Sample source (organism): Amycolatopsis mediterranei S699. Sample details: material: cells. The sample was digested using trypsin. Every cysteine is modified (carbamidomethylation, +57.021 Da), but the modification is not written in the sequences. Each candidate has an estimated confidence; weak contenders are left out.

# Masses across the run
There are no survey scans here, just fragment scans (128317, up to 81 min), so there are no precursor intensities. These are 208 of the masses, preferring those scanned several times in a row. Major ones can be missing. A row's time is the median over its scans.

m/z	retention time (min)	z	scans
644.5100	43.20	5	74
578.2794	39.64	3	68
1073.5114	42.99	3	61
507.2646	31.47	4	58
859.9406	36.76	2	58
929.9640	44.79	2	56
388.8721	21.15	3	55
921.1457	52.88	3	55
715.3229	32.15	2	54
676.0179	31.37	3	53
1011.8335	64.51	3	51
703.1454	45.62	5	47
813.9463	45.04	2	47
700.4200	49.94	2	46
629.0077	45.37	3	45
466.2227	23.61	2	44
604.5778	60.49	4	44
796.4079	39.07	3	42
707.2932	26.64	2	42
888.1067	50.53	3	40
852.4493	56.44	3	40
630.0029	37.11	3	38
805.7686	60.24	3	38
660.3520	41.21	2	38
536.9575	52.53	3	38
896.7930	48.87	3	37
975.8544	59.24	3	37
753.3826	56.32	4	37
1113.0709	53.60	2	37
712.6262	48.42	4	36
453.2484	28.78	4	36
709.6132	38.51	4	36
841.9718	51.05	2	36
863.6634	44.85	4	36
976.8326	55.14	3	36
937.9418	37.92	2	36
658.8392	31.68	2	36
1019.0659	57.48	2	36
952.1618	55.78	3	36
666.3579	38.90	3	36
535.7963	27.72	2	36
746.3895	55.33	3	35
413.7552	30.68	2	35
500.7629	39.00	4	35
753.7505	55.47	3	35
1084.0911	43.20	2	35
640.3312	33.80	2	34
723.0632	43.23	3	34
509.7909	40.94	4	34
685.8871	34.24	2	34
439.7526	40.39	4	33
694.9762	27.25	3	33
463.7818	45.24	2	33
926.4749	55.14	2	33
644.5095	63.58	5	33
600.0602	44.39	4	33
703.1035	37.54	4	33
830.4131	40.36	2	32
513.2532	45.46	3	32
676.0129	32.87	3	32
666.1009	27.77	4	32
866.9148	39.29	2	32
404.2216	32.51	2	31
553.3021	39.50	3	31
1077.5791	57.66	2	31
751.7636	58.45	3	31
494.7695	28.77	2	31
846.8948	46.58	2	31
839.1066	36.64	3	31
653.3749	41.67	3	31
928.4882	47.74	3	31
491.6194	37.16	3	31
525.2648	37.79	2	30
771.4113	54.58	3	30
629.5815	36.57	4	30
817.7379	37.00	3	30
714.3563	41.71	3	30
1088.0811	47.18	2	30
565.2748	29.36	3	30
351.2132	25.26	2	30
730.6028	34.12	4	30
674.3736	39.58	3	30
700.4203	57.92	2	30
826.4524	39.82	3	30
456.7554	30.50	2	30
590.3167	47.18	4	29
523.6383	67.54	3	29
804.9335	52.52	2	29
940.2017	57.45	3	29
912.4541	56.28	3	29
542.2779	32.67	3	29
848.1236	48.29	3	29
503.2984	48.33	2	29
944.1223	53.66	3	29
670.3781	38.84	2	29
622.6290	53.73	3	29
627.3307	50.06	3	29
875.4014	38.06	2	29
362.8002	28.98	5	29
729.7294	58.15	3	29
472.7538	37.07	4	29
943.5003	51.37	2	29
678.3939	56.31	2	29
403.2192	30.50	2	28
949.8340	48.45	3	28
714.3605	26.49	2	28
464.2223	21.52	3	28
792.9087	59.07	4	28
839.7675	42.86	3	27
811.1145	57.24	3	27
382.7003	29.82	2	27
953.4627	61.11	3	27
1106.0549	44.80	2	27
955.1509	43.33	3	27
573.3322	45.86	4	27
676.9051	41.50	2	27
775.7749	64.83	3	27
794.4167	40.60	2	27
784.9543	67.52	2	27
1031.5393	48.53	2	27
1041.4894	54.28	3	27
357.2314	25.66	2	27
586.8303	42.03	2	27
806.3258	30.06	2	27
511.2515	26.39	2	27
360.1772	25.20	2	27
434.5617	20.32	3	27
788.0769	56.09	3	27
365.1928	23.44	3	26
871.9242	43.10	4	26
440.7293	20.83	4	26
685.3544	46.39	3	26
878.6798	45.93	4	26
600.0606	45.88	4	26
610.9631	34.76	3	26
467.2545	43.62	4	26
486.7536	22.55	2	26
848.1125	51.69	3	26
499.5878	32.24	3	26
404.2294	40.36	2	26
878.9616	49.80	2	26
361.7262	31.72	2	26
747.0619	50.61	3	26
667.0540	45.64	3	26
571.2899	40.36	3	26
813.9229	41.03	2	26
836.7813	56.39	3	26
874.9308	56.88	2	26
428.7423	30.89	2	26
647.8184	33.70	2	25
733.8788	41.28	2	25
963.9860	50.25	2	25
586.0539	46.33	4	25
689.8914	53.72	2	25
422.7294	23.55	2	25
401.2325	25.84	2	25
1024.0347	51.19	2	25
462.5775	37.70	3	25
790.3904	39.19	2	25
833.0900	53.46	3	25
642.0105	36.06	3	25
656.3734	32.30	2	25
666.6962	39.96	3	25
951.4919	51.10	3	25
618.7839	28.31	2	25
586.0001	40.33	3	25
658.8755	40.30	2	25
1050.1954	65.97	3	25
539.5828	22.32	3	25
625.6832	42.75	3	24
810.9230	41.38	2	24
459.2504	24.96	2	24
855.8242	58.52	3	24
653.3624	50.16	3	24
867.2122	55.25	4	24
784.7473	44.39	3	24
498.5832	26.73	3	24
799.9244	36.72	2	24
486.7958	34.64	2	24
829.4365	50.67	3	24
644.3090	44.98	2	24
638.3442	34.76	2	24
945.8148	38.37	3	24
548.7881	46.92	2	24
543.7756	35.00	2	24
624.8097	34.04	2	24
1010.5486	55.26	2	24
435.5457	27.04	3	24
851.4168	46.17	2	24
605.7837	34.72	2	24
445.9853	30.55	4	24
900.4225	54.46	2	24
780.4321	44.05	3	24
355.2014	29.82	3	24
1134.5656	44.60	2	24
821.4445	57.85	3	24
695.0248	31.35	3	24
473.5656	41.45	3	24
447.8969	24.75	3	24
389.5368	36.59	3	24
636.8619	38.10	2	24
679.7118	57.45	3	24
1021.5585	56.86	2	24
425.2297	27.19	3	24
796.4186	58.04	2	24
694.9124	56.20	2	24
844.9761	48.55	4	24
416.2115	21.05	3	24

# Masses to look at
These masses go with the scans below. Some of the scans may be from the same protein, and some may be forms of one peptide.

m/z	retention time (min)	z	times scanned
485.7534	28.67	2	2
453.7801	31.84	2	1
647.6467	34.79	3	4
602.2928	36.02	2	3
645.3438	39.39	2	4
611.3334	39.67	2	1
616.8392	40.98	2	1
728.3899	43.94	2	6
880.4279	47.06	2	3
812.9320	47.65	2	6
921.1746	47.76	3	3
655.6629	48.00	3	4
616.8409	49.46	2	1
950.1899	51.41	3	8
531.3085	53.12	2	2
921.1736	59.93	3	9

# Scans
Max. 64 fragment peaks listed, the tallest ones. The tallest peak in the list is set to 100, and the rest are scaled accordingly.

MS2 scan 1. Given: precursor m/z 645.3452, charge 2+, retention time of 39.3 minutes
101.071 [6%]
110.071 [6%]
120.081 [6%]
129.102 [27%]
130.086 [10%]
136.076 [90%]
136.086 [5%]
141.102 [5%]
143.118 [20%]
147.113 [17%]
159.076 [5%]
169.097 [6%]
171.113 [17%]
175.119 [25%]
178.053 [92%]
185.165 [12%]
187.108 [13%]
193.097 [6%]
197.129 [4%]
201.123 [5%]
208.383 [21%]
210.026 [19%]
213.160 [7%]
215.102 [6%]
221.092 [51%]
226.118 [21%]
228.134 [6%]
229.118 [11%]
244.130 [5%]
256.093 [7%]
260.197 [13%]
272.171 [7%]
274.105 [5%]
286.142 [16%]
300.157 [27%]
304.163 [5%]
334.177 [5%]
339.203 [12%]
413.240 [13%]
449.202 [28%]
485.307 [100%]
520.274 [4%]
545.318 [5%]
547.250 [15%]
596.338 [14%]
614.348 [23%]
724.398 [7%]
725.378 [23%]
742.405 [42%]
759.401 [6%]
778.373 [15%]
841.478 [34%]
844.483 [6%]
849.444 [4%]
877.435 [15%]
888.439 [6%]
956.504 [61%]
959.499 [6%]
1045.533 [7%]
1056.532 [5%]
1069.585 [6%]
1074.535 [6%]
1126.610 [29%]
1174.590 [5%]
Fragment assignments: 147.113: y1 +K, 260.197: y2 +I, 485.307: y4 +PQ, 614.348: y5 +E, 742.405: y6 +Q, 841.478: y7 +V, 956.504: y8 +D, 1069.585: y9 +L, 1126.610: y10 +G, 221.092: b2 +YG, 334.177: b3 +L, 449.202: b4 +D, 129.102: y1-H2O, 130.086: y1-NH3, 596.338: y5-H2O, 724.398: y6-H2O, 725.378: y6-NH3, 193.097: a2, 143.118: int GL-CO, 171.113: int GL, 187.108: int DV-CO, 201.123: int LD-CO, 215.102: int DV, 226.118: int PQ, 228.134: int VQ, 229.118: int LD, 286.142: int GLD, 339.203: int PQI, 101.071: Q immonium, 136.076: Y immonium
Best match: YGLDVQEPQIK, good
Protein: Gfo/Idh/MocA family oxidoreductase (RAM_47635, A0A9R0PA01)
Likely co-fragmented peptide: YLTRDEVPAEIVENER (3+, m/z 644.99): 175.119: y1, 304.163: y2, 547.250: y4, 759.401: y6, 778.373: b6, 877.435: b7, 888.439: y7, 1045.533: b9, 1056.532: y9

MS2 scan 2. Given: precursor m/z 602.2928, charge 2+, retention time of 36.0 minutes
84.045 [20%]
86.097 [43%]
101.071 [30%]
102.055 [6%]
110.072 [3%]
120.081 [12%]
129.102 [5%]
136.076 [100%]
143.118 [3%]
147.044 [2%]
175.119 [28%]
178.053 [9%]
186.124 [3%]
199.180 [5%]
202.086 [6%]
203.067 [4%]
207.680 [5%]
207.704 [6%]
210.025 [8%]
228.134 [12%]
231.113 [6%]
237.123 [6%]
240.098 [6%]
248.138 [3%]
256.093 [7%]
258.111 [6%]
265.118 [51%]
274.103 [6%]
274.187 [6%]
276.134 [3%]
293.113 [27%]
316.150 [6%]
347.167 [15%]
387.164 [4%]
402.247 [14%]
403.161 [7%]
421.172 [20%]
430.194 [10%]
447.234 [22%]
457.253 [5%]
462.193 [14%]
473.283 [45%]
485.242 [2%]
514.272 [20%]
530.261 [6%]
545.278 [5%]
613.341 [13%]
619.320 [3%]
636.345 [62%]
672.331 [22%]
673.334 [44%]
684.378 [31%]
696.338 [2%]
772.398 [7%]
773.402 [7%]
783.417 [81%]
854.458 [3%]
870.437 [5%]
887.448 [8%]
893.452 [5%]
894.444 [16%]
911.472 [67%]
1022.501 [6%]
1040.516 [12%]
Fragment assignments: 175.119: y1 +R, 274.187: y2 +V, 402.247: y3 +Q, 473.283: y4 +A, 636.345: y5 +Y, 783.417: y6 +F, 911.472: y7 +Q, 1040.516: y8 +E, 293.113: b2 +YE, 421.172: b3 +Q, 619.320: y5-NH3, 894.444: y7-NH3, 1022.501: y8-H2O, 403.161: b3-H2O, 265.118: a2, 228.134: int QV, 248.138: int QF-CO, 276.134: int QF, 84.045: E-H2O immonium, 101.071: Q immonium, 102.055: E immonium, 120.081: F immonium, 136.076: Y immonium
Best match: YEQFYAQVR, firm
Protein: Gfo/Idh/MocA family oxidoreductase (RAM_47635, A0A9R0PA01)
Likely co-fragmented peptide: SDLNVPLDGDR (2+, m/z 600.80): 203.067: b2, 316.150: b3, 347.167: y3, 430.194: b4, 462.193: y4, 672.331: y6

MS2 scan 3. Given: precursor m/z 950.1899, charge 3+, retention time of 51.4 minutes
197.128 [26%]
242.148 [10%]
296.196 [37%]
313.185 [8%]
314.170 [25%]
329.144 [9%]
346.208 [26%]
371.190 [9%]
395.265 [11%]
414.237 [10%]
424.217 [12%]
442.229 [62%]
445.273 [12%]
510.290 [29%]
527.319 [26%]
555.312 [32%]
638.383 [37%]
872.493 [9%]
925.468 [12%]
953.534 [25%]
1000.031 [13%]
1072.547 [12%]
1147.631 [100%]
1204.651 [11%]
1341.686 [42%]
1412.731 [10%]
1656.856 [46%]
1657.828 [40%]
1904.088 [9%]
Fragment assignments: 346.208: y4, 445.273: y5 +V, 872.493: y9, 1072.547: y11 +AE, 1341.686: y14 +PTA, 1412.731: y15 +A, 1656.856: y17 +PF, 1000.031: y20^2+ +VDK, 1147.631: y23^2+ +PVV, 314.170: b3 +AIE, 442.229: b5 +AG, 555.312: b6 +L, 527.319: y6-NH3, 424.217: b5-H2O, 414.237: a5, 197.128: int PV, 242.148: int AGL, 296.196: int PVV, 329.144: int AEQ, 371.190: int IEAG, 395.265: int PVVV, 510.290: int PVVVD, 638.383: int PVVVDK
Best match: AIEAGLPVVVDKPFAPTAAEAEQVVGAAK, good
Protein: Gfo/Idh/MocA family oxidoreductase (RAM_47635, A0A9R0PA01)

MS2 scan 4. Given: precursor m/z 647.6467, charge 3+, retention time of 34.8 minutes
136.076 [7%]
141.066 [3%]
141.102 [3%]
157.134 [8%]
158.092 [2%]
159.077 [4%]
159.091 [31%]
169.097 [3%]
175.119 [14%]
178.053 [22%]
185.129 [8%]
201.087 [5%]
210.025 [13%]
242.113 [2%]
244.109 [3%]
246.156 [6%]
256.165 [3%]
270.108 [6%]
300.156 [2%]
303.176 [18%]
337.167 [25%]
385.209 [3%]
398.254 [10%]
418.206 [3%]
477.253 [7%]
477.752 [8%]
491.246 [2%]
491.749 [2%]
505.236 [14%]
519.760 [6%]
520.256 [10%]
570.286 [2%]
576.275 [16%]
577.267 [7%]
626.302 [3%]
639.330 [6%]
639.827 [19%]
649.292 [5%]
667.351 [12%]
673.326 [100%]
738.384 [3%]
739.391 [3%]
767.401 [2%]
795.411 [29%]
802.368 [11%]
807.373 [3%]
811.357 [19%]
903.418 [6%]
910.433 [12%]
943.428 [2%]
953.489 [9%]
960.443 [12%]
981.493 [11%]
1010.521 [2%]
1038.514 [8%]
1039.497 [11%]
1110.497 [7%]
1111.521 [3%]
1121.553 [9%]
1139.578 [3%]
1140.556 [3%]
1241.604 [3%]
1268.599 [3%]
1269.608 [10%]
Fragment assignments: 175.119: y1 +R, 303.176: y3 +AG, 418.206: y4 +D, 505.236: y5 +S, 576.275: y6 +A, 673.326: y7 +P, 337.167: y7^2+, 802.368: y8 +E, 903.418: y9 +T, 960.443: y10 +G, 398.254: b4, 667.351: b7 +PGD, 738.384: b8 +A, 795.411: b9 +G, 981.493: b10 +W, 491.246: b10^2+, 1038.514: b11 +G, 519.760: b11^2+, 570.286: b12^2+ +T, 1268.599: b13 +E, 158.092: y1-NH3, 1121.553: b12-H2O, 811.357: b17-NH3^2+, 1010.521: a11, 141.066: int GT-H2O, 141.102: int PA-CO, 159.077: int GT, 169.097: int PA, 244.109: int GW, 270.108: int PGD, 159.091: W immonium, 491.749: b10^2+ isotope
Best match: AGLRPGDAGWGTEPASDAGR, firm
Protein: Gfo/Idh/MocA family oxidoreductase (RAM_47635, A0A9R0PA01)

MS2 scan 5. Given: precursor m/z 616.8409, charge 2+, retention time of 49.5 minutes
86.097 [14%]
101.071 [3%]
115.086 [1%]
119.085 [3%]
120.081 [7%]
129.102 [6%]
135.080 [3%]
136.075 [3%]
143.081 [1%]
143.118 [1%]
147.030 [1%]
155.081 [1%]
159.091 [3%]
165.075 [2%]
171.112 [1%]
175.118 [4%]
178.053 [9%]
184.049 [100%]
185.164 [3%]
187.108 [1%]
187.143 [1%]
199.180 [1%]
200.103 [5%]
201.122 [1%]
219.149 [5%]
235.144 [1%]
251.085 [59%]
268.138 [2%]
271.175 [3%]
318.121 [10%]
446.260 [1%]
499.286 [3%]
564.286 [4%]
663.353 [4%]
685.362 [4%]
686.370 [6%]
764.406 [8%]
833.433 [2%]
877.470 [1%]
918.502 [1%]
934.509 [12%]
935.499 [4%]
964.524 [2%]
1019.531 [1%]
Fragment assignments: 175.118: y1 +R, 564.286: y4 +FQN, 663.353: y5 +V, 764.406: y6 +T, 934.509: y8 +GL, 143.081: b2 +AA, 200.103: b3 +G, 115.086: a2, 86.097: L/I immonium, 101.071: Q immonium, 120.081: F immonium
Best match: AAGVGLTVFQNR, firm
Protein: Gfo/Idh/MocA family oxidoreductase (RAM_47635, A0A9R0PA01)

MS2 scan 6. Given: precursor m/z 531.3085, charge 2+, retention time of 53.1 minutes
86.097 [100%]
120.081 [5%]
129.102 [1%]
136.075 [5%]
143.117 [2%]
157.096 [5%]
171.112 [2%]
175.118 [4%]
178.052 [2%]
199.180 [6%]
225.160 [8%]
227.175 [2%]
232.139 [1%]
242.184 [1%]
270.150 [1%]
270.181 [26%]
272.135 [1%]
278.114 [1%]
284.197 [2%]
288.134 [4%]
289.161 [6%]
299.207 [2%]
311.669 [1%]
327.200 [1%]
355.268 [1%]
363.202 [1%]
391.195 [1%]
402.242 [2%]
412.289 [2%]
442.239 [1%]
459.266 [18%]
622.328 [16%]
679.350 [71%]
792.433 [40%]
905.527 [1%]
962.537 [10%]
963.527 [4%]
Fragment assignments: 175.118: y1 +R, 232.139: y2 +G, 289.161: y3 +G, 402.242: y4 +I, 459.266: y5 +G, 622.328: y6 +Y, 311.669: y6^2+, 679.350: y7 +G, 792.433: y8 +L, 962.537: y10 +GI, 157.096: b2 +VG, 270.181: b3 +I, 272.135: y3-NH3, 442.239: y5-NH3, 129.102: a2, 242.184: a3, 143.117: int GI-CO, 171.112: int GI, 199.180: int IL-CO, 227.175: int IL, 278.114: int GYG, 284.197: int GIL, 391.195: int LGYG, 86.097: L/I immonium, 136.075: Y immonium
Best match: VGILGYGIGGR, firm
Protein: Gfo/Idh/MocA family oxidoreductase (RAM_47635, A0A9R0PA01)

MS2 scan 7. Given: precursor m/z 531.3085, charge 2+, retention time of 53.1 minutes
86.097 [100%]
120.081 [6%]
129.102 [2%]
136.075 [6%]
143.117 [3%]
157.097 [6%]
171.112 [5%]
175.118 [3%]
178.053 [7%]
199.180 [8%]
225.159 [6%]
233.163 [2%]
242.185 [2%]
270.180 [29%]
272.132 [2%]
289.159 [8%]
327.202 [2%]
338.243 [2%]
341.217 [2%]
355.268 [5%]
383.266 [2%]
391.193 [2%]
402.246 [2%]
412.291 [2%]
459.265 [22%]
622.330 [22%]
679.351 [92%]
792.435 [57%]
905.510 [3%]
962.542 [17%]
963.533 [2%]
Same precursor as scan 6 and at about the same time. The peaks in common include that scan's y1, y3, y4, y5, y6, y7, y8 and y10.
Fragment assignments: 175.118: y1 +R, 289.159: y3 +GG, 402.246: y4 +I, 459.265: y5 +G, 622.330: y6 +Y, 679.351: y7 +G, 792.435: y8 +L, 905.510: y9 +I, 962.542: y10 +G, 157.097: b2 +VG, 270.180: b3 +I, 383.266: b4 +L, 272.132: y3-NH3, 129.102: a2, 242.185: a3, 355.268: a4, 143.117: int GI-CO, 171.112: int GI, 341.217: int GILG, 86.097: L/I immonium, 136.075: Y immonium
Best match: VGILGYGIGGR, firm
Protein: Gfo/Idh/MocA family oxidoreductase (RAM_47635, A0A9R0PA01)

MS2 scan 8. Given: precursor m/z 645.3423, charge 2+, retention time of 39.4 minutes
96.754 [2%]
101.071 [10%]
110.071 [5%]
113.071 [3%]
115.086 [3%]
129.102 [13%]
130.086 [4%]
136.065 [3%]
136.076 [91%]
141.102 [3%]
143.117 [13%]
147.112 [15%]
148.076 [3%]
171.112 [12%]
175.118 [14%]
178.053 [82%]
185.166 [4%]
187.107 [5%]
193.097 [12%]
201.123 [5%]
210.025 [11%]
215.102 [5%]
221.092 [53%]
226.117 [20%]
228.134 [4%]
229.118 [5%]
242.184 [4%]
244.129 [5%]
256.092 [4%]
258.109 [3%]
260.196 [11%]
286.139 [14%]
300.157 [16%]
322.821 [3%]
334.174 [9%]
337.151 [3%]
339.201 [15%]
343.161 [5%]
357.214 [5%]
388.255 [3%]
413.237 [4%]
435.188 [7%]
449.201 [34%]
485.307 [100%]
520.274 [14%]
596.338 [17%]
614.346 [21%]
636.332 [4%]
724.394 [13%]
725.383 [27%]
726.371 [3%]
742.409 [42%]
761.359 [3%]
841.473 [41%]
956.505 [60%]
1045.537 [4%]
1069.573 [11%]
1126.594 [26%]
The same precursor as scan 1 and at about the same time. Recurring here: scan 1's y2, y4, y5, y6, y7, y8, y9 and y10.
Fragment assignments: 147.112: y1 +K, 260.196: y2 +I, 388.255: y3 +Q, 485.307: y4 +P, 614.346: y5 +E, 742.409: y6 +Q, 841.473: y7 +V, 956.505: y8 +D, 1069.573: y9 +L, 1126.594: y10 +G, 221.092: b2 +YG, 334.174: b3 +L, 449.201: b4 +D, 129.102: y1-H2O, 130.086: y1-NH3, 242.184: y2-H2O, 596.338: y5-H2O, 724.394: y6-H2O, 725.383: y6-NH3, 193.097: a2, 636.332: precursor-H2O^2+, 143.117: int GL-CO, 171.112: int GL, 187.107: int DV-CO, 201.123: int LD-CO, 215.102: int DV, 226.117: int PQ, 228.134: int VQ, 229.118: int LD, 258.109: int QE, 286.139: int GLD, 339.201: int PQI, 343.161: int DVQ, 101.071: Q immonium, 136.076: Y immonium
Best match: YGLDVQEPQIK, firm
Protein: Gfo/Idh/MocA family oxidoreductase (RAM_47635, A0A9R0PA01)

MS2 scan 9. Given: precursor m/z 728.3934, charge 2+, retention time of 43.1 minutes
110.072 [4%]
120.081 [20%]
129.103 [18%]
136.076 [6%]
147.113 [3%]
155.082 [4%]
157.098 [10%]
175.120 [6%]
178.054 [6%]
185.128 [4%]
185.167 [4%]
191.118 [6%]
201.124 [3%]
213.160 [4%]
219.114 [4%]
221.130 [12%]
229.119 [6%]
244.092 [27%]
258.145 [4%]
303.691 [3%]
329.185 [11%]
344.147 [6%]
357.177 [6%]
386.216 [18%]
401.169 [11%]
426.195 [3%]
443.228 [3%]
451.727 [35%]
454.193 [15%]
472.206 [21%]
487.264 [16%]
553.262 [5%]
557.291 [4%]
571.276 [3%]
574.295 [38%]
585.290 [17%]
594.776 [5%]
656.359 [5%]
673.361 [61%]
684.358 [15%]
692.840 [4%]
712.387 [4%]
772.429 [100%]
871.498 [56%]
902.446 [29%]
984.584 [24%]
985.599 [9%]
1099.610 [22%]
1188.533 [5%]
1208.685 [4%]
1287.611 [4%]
Fragment assignments: 175.120: y1 +R, 386.216: y3 +PN, 487.264: y4 +T, 574.295: y5 +S, 673.361: y6 +V, 772.429: y7 +V, 871.498: y8 +V, 984.584: y9 +L, 1099.610: y10 +D, 244.092: b3 +AGD, 357.177: b4 +L, 472.206: b5 +D, 585.290: b6 +L, 684.358: b7 +V, 454.193: b5-H2O, 329.185: a4, 557.291: a6, 656.359: a7, 201.124: int DL-CO, 213.160: int LV, 229.119: int DL, 344.147: int DLD, 401.169: int GDLD
Best match: AGDLDLVVVSTPNR, firm
Protein: Gfo/Idh/MocA family oxidoreductase (RAM_47635, A0A9R0PA01)
Likely co-fragmented peptide: GVTPGLGTVLVGNDPGSHSYVR (3+, m/z 728.05): 157.098: b2, 258.145: b3, 902.446: y8, 1188.533: y11, 1287.611: y12

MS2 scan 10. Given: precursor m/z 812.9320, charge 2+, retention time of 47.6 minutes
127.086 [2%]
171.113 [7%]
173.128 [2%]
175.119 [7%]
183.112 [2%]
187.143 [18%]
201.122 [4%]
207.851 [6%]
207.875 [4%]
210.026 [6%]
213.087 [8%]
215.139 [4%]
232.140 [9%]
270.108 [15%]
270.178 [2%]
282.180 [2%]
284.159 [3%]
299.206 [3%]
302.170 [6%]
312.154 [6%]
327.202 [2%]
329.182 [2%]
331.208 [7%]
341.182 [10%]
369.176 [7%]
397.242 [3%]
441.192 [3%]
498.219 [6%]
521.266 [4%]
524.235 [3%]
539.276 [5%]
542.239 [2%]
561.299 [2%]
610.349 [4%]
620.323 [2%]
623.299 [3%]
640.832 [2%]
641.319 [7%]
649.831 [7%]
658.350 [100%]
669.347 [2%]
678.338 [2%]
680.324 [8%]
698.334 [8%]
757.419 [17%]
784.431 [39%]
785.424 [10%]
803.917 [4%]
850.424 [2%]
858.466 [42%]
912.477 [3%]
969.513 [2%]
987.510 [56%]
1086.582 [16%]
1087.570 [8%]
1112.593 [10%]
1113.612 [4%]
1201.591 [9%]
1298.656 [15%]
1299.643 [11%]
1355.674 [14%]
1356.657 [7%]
Fragment assignments: 175.119: y1 +R, 232.140: y2 +G, 331.208: y3 +V, 561.299: y5 +TE, 658.350: y6 +P, 757.419: y7 +V, 858.466: y8 +T, 987.510: y9 +E, 1086.582: y10 +V, 1201.591: y11 +D, 1298.656: y12 +P, 649.831: y12^2+, 1355.674: y13 +G, 678.338: y13^2+, 171.113: b2 +LG, 270.178: b3 +V, 327.202: b4 +G, 539.276: b6 +PD, 641.319: y6-NH3, 640.832: y12-H2O^2+, 521.266: b6-H2O, 850.424: b9-H2O, 299.206: a4, 803.917: precursor-H2O^2+, 173.128: int TV-CO, 183.112: int TV-H2O, 201.122: int TV, 213.087: int PD, 270.108: int GPD, 312.154: int PDV, 369.176: int VGPD
Best match: LGVGPDVETVPTEVGR, firm
Protein: Gfo/Idh/MocA family oxidoreductase (RAM_47635, A0A9R0PA01)

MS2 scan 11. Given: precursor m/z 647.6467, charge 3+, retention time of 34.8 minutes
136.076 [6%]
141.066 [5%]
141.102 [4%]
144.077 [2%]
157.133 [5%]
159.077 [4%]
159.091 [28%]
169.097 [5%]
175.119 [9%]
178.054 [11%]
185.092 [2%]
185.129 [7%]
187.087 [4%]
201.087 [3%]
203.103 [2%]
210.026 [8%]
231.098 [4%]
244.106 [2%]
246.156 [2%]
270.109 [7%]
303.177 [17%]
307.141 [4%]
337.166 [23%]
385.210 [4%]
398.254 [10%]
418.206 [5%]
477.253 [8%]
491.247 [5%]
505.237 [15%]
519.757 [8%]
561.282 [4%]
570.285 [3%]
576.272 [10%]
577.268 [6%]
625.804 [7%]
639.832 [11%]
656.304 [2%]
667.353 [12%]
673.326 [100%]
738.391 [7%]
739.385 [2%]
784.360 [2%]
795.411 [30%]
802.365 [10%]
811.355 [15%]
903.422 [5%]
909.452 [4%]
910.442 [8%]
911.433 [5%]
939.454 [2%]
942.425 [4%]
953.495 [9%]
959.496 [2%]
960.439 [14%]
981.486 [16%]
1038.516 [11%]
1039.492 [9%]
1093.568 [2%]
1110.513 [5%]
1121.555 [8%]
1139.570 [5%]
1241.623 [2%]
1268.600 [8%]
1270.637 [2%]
Same precursor as scan 4 and at about the same time. Recurring here: that scan's y4, y5, y6, y7, y7^2+, y8, y9 and y10.
Fragment assignments: 175.119: y1 +R, 303.177: y3 +AG, 418.206: y4 +D, 505.237: y5 +S, 576.272: y6 +A, 673.326: y7 +P, 337.166: y7^2+, 802.365: y8 +E, 903.422: y9 +T, 960.439: y10 +G, 398.254: b4, 667.353: b7 +PGD, 738.391: b8 +A, 795.411: b9 +G, 981.486: b10 +W, 491.247: b10^2+, 1038.516: b11 +G, 519.757: b11^2+, 1139.570: b12 +T, 570.285: b12^2+, 1268.600: b13 +E, 656.304: y7-NH3, 784.360: y8-H2O, 942.425: y10-H2O, 1121.555: b12-H2O, 561.282: b12-H2O^2+, 625.804: b13-H2O^2+, 811.355: b17-NH3^2+, 953.495: a10, 141.066: int GT-H2O, 141.102: int PA-CO, 159.077: int GT, 169.097: int PA, 203.103: int TE-CO, 231.098: int TE, 244.106: int GW, 270.109: int PGD, 159.091: W immonium
Best match: AGLRPGDAGWGTEPASDAGR, firm
Protein: Gfo/Idh/MocA family oxidoreductase (RAM_47635, A0A9R0PA01)

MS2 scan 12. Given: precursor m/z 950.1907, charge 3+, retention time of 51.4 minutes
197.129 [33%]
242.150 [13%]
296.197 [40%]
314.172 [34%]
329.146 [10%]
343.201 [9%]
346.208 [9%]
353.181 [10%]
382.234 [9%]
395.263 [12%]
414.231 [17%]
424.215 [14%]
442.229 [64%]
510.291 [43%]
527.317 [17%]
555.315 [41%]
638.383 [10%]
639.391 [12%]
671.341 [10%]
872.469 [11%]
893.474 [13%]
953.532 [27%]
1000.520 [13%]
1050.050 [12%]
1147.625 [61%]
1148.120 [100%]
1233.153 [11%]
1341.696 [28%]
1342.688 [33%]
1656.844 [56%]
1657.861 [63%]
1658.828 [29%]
Same precursor as scan 3 and at about the same time. Recurring here: that scan's b3, b5, b6, y4, y14, y17 and y23^2+.
Fragment assignments: 346.208: y4, 872.469: y9, 1341.696: y14, 671.341: y14^2+, 1656.844: y17 +PFA, 1147.625: y23^2+, 314.172: b3 +AIE, 442.229: b5 +AG, 555.315: b6 +L, 527.317: y6-NH3, 424.215: b5-H2O, 414.231: a5, 242.150: int AGL, 296.197: int PVV, 329.146: int AEQ, 395.263: int PVVV, 510.291: int PVVVD, 638.383: int PVVVDK, 1148.120: y23^2+ isotope, 1342.688: y14 isotope, 1657.861: y17 isotope
Best match: AIEAGLPVVVDKPFAPTAAEAEQVVGAAK, good
Protein: Gfo/Idh/MocA family oxidoreductase (RAM_47635, A0A9R0PA01)

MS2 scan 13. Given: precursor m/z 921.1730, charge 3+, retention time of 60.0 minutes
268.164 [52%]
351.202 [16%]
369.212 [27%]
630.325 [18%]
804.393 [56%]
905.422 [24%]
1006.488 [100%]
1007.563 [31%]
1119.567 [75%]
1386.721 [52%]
Fragment assignments: 630.325: y6, 804.393: y8 +SS, 905.422: y9 +T, 1006.488: y10 +T, 1119.567: y11 +I, 1386.721: y14 +PAV, 1007.563: b10, 268.164: int PGL, 369.212: int TPGL
Best match: VFHAPLVAATPGLTPAVITTSSNAAQAR, tentative
Protein: Gfo/Idh/MocA family oxidoreductase (RAM_47635, A0A9R0PA01), if the peptide is right

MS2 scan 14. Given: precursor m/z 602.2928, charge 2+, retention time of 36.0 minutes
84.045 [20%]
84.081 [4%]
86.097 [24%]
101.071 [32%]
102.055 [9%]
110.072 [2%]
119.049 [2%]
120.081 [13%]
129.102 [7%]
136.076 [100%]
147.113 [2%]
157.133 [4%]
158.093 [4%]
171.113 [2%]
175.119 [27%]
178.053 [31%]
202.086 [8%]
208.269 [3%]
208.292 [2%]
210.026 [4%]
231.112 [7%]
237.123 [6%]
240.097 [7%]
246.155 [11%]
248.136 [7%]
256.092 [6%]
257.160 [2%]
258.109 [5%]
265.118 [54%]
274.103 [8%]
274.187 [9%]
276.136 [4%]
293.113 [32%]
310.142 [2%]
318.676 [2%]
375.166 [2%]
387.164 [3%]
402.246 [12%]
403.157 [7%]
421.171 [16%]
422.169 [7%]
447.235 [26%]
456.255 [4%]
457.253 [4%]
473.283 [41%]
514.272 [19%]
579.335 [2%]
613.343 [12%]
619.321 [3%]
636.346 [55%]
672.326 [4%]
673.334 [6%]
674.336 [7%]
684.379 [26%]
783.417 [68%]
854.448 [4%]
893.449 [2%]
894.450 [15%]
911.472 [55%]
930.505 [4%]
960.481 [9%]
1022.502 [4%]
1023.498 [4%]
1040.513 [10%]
The same precursor as scan 2 and at about the same time. Recurring here: that scan's y1, y2, y3, y4, y5, y6, y7 and y8.
Fragment assignments: 175.119: y1 +R, 274.187: y2 +V, 402.246: y3 +Q, 473.283: y4 +A, 636.346: y5 +Y, 318.676: y5^2+, 783.417: y6 +F, 911.472: y7 +Q, 1040.513: y8 +E, 293.113: b2 +YE, 421.171: b3 +Q, 158.093: y1-NH3, 257.160: y2-NH3, 456.255: y4-NH3, 619.321: y5-NH3, 894.450: y7-NH3, 1022.502: y8-H2O, 1023.498: y8-NH3, 403.157: b3-H2O, 265.118: a2, 240.097: int EQ-H2O, 258.109: int EQ, 276.136: int QF, 84.045: E-H2O immonium, 101.071: Q immonium, 102.055: E immonium, 120.081: F immonium, 136.076: Y immonium
Best match: YEQFYAQVR, firm
Protein: Gfo/Idh/MocA family oxidoreductase (RAM_47635, A0A9R0PA01)

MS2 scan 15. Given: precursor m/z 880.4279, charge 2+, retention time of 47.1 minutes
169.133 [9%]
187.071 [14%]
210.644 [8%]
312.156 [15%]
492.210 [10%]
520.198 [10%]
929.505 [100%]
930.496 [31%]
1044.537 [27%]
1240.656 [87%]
Fragment assignments: 929.505: y9, 1044.537: y10 +D, 1240.656: y12 +PV, 187.071: b2 +GE, 520.198: b5 +GEF, 492.210: a5, 312.156: int PVD
Best match: GEGEFPVDPASSVEALR, good
Protein: Gfo/Idh/MocA family oxidoreductase (RAM_47635, A0A9R0PA01)

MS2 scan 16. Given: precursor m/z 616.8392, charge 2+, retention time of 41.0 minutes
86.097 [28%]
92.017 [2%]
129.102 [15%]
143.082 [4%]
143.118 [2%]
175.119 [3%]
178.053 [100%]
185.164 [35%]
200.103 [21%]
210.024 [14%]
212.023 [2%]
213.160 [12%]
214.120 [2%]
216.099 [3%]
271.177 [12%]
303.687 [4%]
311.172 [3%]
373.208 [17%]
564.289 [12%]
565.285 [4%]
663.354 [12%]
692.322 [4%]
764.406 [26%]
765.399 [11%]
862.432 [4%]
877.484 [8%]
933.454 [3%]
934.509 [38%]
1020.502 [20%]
Same precursor as scan 5, but 8 min earlier. Recurring here: that scan's b2, b3, y1, y4, y5, y6 and y8.
Fragment assignments: 175.119: y1 +R, 564.289: y4 +FQN, 663.354: y5 +V, 764.406: y6 +T, 877.484: y7 +L, 934.509: y8 +G, 143.082: b2 +AA, 200.103: b3 +G, 214.120: int GVG, 86.097: L/I immonium
Best match: AAGVGLTVFQNR, firm
Protein: Gfo/Idh/MocA family oxidoreductase (RAM_47635, A0A9R0PA01)
Likely co-fragmented peptide: LVSAGLGFDPEK (2+, m/z 616.83): 213.160: b2, 373.208: y3, 692.322: y6, 862.432: y8, 1020.502: y10

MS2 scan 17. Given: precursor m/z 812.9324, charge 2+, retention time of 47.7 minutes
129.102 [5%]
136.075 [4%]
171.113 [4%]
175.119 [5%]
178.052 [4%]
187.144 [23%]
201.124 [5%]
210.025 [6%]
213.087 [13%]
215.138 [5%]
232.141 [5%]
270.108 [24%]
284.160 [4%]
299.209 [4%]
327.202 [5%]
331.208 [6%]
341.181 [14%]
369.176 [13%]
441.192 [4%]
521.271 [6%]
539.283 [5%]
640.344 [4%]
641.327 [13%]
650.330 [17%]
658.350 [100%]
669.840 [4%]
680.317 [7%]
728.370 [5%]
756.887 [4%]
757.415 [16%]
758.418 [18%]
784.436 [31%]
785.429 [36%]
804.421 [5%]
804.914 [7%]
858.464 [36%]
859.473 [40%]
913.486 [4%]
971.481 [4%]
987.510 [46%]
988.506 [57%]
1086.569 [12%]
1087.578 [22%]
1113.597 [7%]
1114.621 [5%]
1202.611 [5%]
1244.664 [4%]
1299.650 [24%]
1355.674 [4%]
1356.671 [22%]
Same precursor as scan 10 and at about the same time. Shared peaks include that scan's y2, y3, y6, y7, y8, y9, y10 and y13.
Fragment assignments: 175.119: y1 +R, 232.141: y2 +G, 331.208: y3 +V, 658.350: y6 +PTE, 757.415: y7 +V, 858.464: y8 +T, 987.510: y9 +E, 1086.569: y10 +V, 1355.674: y13 +GPD, 171.113: b2 +LG, 327.202: b4 +VG, 539.283: b6 +PD, 640.344: y6-H2O, 641.327: y6-NH3, 521.271: b6-H2O, 299.209: a4, 804.421: precursor-NH3^2+, 270.108: int GPD, 369.176: int VGPD, 859.473: y8 isotope, 988.506: y9 isotope
Best match: LGVGPDVETVPTEVGR, firm
Protein: Gfo/Idh/MocA family oxidoreductase (RAM_47635, A0A9R0PA01)

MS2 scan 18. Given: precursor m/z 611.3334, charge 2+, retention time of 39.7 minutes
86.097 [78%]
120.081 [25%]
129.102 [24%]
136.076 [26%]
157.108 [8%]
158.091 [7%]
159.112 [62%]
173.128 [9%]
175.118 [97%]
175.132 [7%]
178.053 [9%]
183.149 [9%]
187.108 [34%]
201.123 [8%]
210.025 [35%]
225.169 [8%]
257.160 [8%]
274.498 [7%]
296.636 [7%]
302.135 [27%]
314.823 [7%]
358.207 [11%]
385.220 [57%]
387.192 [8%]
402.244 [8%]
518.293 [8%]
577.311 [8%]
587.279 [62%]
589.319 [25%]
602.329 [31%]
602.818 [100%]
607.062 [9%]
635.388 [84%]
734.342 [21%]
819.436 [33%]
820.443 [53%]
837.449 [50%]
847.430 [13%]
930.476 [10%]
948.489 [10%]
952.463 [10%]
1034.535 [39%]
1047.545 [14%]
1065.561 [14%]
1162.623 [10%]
Fragment assignments: 175.118: y1 +R, 635.388: y5, 837.449: y7 +SD, 952.463: y8 +D, 1065.561: y9 +L, 385.220: b3 +RLD, 587.279: b5 +SD, 734.342: b6 +F, 847.430: b7 +L, 948.489: b8 +T, 1047.545: b9 +V, 157.108: y1-H2O, 158.091: y1-NH3, 257.160: y2-NH3, 358.207: y3-NH3, 819.436: y7-H2O, 930.476: b8-H2O, 602.329: precursor-H2O^2+, 602.818: precursor-NH3^2+, 173.128: int TV-CO, 201.123: int TV, 86.097: L/I immonium, 120.081: F immonium
Best match: RLDSDFLTVR, firm
Protein: Gfo/Idh/MocA family oxidoreductase (RAM_47635, A0A9R0PA01)

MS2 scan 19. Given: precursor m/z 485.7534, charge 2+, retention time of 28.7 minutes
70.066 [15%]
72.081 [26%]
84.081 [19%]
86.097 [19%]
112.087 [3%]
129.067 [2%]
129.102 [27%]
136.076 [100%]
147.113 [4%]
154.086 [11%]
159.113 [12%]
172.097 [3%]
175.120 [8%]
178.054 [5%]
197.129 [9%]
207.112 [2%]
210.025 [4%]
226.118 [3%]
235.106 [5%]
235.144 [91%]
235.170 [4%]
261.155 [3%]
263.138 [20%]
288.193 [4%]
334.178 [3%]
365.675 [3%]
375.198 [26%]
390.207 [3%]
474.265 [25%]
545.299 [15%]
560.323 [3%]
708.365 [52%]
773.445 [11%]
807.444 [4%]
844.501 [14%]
Fragment assignments: 147.113: y1 +K, 261.155: y2 +N, 375.198: y4 +GG, 474.265: y5 +V, 545.299: y6 +A, 708.365: y7 +Y, 807.444: y8 +V, 263.138: b2 +YV, 129.102: y1-H2O, 235.144: a2, 207.112: int YA-CO, 235.106: int YA, 334.178: int VYA, 72.081: V immonium, 84.081: K-NH3 immonium, 136.076: Y immonium
Best match: YVYAVGGNK, firm
Protein: Xylose transport system permease protein XylH (RAM_13130, A0A9R0NV01)

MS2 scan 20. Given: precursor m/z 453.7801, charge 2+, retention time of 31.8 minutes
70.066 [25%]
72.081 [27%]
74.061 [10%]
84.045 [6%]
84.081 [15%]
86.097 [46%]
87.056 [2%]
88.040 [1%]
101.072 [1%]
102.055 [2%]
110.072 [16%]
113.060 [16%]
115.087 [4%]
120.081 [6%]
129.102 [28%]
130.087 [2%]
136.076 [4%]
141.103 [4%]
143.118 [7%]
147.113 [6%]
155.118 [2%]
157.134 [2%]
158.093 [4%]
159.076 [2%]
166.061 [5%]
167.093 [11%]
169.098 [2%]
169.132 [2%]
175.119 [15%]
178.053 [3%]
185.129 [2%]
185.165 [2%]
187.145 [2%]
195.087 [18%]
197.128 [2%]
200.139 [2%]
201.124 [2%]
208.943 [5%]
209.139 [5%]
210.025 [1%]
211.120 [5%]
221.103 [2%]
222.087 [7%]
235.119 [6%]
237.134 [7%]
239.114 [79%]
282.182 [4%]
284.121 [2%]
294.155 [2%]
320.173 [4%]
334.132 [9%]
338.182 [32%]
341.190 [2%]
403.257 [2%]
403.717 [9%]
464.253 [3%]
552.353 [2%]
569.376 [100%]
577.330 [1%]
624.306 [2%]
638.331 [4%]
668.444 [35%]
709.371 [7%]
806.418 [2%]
Fragment assignments: 175.119: y1 +R, 569.376: y5, 668.444: y6 +V, 403.257: y7^2+ +H, 239.114: b2 +TH, 338.182: b3 +V, 158.093: y1-NH3, 552.353: y5-NH3, 221.103: b2-H2O, 320.173: b3-H2O, 74.061: a1, 211.120: a2, 157.134: int LA-CO, 169.132: int VP-CO, 185.129: int LA, 197.128: int VP, 209.139: int HV-CO, 237.134: int HV, 282.182: int PLA, 70.066: P immonium, 72.081: V immonium, 86.097: L/I immonium, 110.072: H immonium
Best match: THVPLALR, firm
Protein: Gfo/Idh/MocA family oxidoreductase (RAM_47635, A0A9R0PA01)

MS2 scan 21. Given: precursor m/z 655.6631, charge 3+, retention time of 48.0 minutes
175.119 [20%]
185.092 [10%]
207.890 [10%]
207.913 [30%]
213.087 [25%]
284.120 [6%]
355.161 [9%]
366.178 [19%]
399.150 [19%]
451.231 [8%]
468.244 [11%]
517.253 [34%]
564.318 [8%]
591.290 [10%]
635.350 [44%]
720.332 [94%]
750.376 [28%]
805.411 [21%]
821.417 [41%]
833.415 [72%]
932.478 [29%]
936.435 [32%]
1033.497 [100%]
Fragment assignments: 175.119: y1 +R, 451.231: y3 +FE, 564.318: y4 +L, 635.350: y5 +A, 750.376: y6 +D, 821.417: y7 +A, 936.435: y8 +D, 1033.497: y9 +P, 517.253: y9^2+, 366.178: b3 +IDH, 591.290: b6 +PGA, 720.332: b7 +E, 833.415: b8 +I, 932.478: b9 +V, 185.092: int PD-CO, 213.087: int PD, 355.161: int PGAE, 399.150: int PDAD, 468.244: int PGAEI
Best match: IDHPGAEIVPDADALFER, firm
Protein: Gfo/Idh/MocA family oxidoreductase (RAM_47635, A0A9R0PA01)

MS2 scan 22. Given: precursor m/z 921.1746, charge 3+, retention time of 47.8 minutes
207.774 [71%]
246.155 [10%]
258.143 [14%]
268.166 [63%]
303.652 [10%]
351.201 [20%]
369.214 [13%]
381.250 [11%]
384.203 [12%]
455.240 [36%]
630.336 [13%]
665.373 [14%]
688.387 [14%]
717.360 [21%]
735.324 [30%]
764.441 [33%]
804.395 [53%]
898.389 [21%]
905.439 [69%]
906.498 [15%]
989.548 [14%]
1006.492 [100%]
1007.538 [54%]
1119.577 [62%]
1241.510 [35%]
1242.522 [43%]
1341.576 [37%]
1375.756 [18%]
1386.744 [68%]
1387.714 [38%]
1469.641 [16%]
Fragment assignments: 246.155: y2 +AR, 630.336: y6, 717.360: y7 +S, 804.395: y8 +S, 905.439: y9 +T, 1006.492: y10 +T, 1119.577: y11 +I, 1386.744: y14 +PAV, 384.203: b3 +VFH, 455.240: b4 +A, 665.373: b6 +PL, 764.441: b7 +V, 1375.756: b14, 688.387: b14^2+, 989.548: b10-H2O, 268.166: int PGL, 369.214: int TPGL, 381.250: int APLV
Best match: VFHAPLVAATPGLTPAVITTSSNAAQAR, good
Protein: Gfo/Idh/MocA family oxidoreductase (RAM_47635, A0A9R0PA01)
Likely co-fragmented peptide: SLGLEVDDLYGETASDR (2+, m/z 920.43): 258.143: b3, 735.324: y7, 898.389: y8, 1469.641: y13

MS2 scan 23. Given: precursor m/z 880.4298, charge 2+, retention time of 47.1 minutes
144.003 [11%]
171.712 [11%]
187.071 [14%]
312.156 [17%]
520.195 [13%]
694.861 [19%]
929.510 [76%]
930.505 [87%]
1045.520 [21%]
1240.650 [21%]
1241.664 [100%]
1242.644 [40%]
The same precursor as scan 15 and at about the same time. Shared peaks include that scan's b2, b5, y9 and y12.
Fragment assignments: 929.510: y9, 1240.650: y12 +PVD, 187.071: b2 +GE, 520.195: b5 +GEF, 312.156: int PVD, 930.505: y9 isotope
Best match: GEGEFPVDPASSVEALR, tentative
Protein: Gfo/Idh/MocA family oxidoreductase (RAM_47635, A0A9R0PA01), if the peptide is right

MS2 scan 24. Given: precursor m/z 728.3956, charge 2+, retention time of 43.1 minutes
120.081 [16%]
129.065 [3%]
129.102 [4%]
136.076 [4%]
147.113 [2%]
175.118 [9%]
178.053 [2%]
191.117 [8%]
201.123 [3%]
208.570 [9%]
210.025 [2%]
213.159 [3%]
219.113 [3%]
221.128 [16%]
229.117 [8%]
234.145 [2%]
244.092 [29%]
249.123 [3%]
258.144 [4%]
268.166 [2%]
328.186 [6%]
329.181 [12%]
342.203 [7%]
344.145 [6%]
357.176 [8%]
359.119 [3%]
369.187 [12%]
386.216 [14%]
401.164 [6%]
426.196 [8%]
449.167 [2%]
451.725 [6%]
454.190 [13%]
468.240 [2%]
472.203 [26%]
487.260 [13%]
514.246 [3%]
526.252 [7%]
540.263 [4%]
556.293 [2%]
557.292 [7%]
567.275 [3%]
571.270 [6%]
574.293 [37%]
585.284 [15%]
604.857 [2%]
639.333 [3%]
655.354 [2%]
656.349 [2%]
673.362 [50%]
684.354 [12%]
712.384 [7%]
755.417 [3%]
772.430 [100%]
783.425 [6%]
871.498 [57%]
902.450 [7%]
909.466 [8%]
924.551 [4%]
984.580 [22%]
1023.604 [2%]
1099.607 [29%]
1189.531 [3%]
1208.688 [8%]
The same precursor as scan 9 and at about the same time. Shared peaks include scan 9's y3, y4, y5, y6, y7, y8, y9 and y10.
Fragment assignments: 175.118: y1 +R, 386.216: y3 +PN, 487.260: y4 +T, 574.293: y5 +S, 673.362: y6 +V, 772.430: y7 +V, 871.498: y8 +V, 984.580: y9 +L, 1099.607: y10 +D, 129.065: b2 +AG, 244.092: b3 +D, 357.176: b4 +L, 472.203: b5 +D, 585.284: b6 +L, 684.354: b7 +V, 783.425: b8 +V, 369.187: y3-NH3, 655.354: y6-H2O, 454.190: b5-H2O, 567.275: b6-H2O, 329.181: a4, 557.292: a6, 201.123: int DL-CO, 213.159: int LV, 229.117: int DL, 328.186: int DLV, 342.203: int LDL, 344.145: int DLD, 401.164: int GDLD
Best match: AGDLDLVVVSTPNR, firm
Protein: Gfo/Idh/MocA family oxidoreductase (RAM_47635, A0A9R0PA01)

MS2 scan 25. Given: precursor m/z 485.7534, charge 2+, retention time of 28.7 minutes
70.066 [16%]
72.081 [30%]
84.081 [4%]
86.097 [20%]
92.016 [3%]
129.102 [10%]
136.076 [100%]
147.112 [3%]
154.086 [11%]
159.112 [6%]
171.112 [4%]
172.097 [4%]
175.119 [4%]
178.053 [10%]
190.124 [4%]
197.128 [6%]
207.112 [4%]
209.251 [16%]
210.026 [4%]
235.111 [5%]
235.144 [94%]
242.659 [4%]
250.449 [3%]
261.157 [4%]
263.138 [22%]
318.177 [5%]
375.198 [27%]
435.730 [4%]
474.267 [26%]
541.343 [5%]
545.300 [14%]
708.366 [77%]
Same precursor as scan 19 and at about the same time. Recurring here: that scan's b2, y1, y2, y4, y5, y6 and y7.
Fragment assignments: 147.112: y1 +K, 261.157: y2 +N, 318.177: y3 +G, 375.198: y4 +G, 474.267: y5 +V, 545.300: y6 +A, 708.366: y7 +Y, 263.138: b2 +YV, 129.102: y1-H2O, 235.144: a2, 171.112: int AV, 72.081: V immonium, 84.081: K-NH3 immonium, 136.076: Y immonium
Best match: YVYAVGGNK, firm
Protein: Xylose transport system permease protein XylH (RAM_13130, A0A9R0NV01)

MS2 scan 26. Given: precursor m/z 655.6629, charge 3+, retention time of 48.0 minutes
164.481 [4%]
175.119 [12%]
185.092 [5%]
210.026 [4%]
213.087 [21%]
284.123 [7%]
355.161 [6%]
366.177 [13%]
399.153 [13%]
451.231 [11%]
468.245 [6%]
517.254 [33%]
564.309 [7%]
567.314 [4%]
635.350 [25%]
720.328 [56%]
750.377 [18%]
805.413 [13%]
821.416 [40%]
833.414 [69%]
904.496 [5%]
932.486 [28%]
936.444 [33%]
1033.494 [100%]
The same precursor as scan 21 and at about the same time. Recurring here: scan 21's y3, y4, y5, y6, y7, y8, y9 and y9^2+.
Fragment assignments: 175.119: y1 +R, 451.231: y3 +FE, 564.309: y4 +L, 635.350: y5 +A, 750.377: y6 +D, 821.416: y7 +A, 936.444: y8 +D, 1033.494: y9 +P, 517.254: y9^2+, 366.177: b3 +IDH, 720.328: b7, 833.414: b8 +I, 932.486: b9 +V, 185.092: int PD-CO, 213.087: int PD, 284.123: int PDA, 355.161: int PGAE, 399.153: int PDAD, 468.245: int PGAEI, 567.314: int PGAEIV
Best match: IDHPGAEIVPDADALFER, firm
Protein: Gfo/Idh/MocA family oxidoreductase (RAM_47635, A0A9R0PA01)

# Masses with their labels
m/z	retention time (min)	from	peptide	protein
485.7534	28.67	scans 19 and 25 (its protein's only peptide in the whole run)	YVYAVGGNK	Xylose transport system permease protein XylH (A0A9R0NV01) (rests on one peptide)
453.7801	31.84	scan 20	THVPLALR	Gfo/Idh/MocA family oxidoreductase (A0A9R0PA01)
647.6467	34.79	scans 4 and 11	AGLRPGDAGWGTEPASDAGR	Gfo/Idh/MocA family oxidoreductase (A0A9R0PA01)
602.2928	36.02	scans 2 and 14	YEQFYAQVR	Gfo/Idh/MocA family oxidoreductase (A0A9R0PA01)
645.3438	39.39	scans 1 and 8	YGLDVQEPQIK	Gfo/Idh/MocA family oxidoreductase (A0A9R0PA01)
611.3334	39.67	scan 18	RLDSDFLTVR	Gfo/Idh/MocA family oxidoreductase (A0A9R0PA01)
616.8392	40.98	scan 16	AAGVGLTVFQNR	Gfo/Idh/MocA family oxidoreductase (A0A9R0PA01)
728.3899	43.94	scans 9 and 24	AGDLDLVVVSTPNR	Gfo/Idh/MocA family oxidoreductase (A0A9R0PA01)
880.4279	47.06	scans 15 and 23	GEGEFPVDPASSVEALR	Gfo/Idh/MocA family oxidoreductase (A0A9R0PA01)
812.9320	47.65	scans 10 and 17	LGVGPDVETVPTEVGR	Gfo/Idh/MocA family oxidoreductase (A0A9R0PA01)
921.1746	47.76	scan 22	VFHAPLVAATPGLTPAVITTSSNAAQAR	Gfo/Idh/MocA family oxidoreductase (A0A9R0PA01)
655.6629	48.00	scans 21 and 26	IDHPGAEIVPDADALFER	Gfo/Idh/MocA family oxidoreductase (A0A9R0PA01)
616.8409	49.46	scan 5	AAGVGLTVFQNR	Gfo/Idh/MocA family oxidoreductase (A0A9R0PA01)
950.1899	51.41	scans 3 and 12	AIEAGLPVVVDKPFAPTAAEAEQVVGAAK	Gfo/Idh/MocA family oxidoreductase (A0A9R0PA01)
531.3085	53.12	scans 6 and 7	VGILGYGIGGR	Gfo/Idh/MocA family oxidoreductase (A0A9R0PA01)
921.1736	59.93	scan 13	VFHAPLVAATPGLTPAVITTSSNAAQAR (uncertain)	Gfo/Idh/MocA family oxidoreductase (A0A9R0PA01), if the peptide is right

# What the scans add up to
- Scans 1, 2, 3, 4, 5, 6, 7, 8, 9, 10, 11, 12, 14, 15, 16, 17, 18, 20, 21, 22, 24 and 26: 13 peptides of Gfo/Idh/MocA family oxidoreductase (RAM_47635, A0A9R0PA01). These scans cover residues 7-136, 255-310 and 315-331 of its 348 residues. Scans 13 and 23 may belong here too.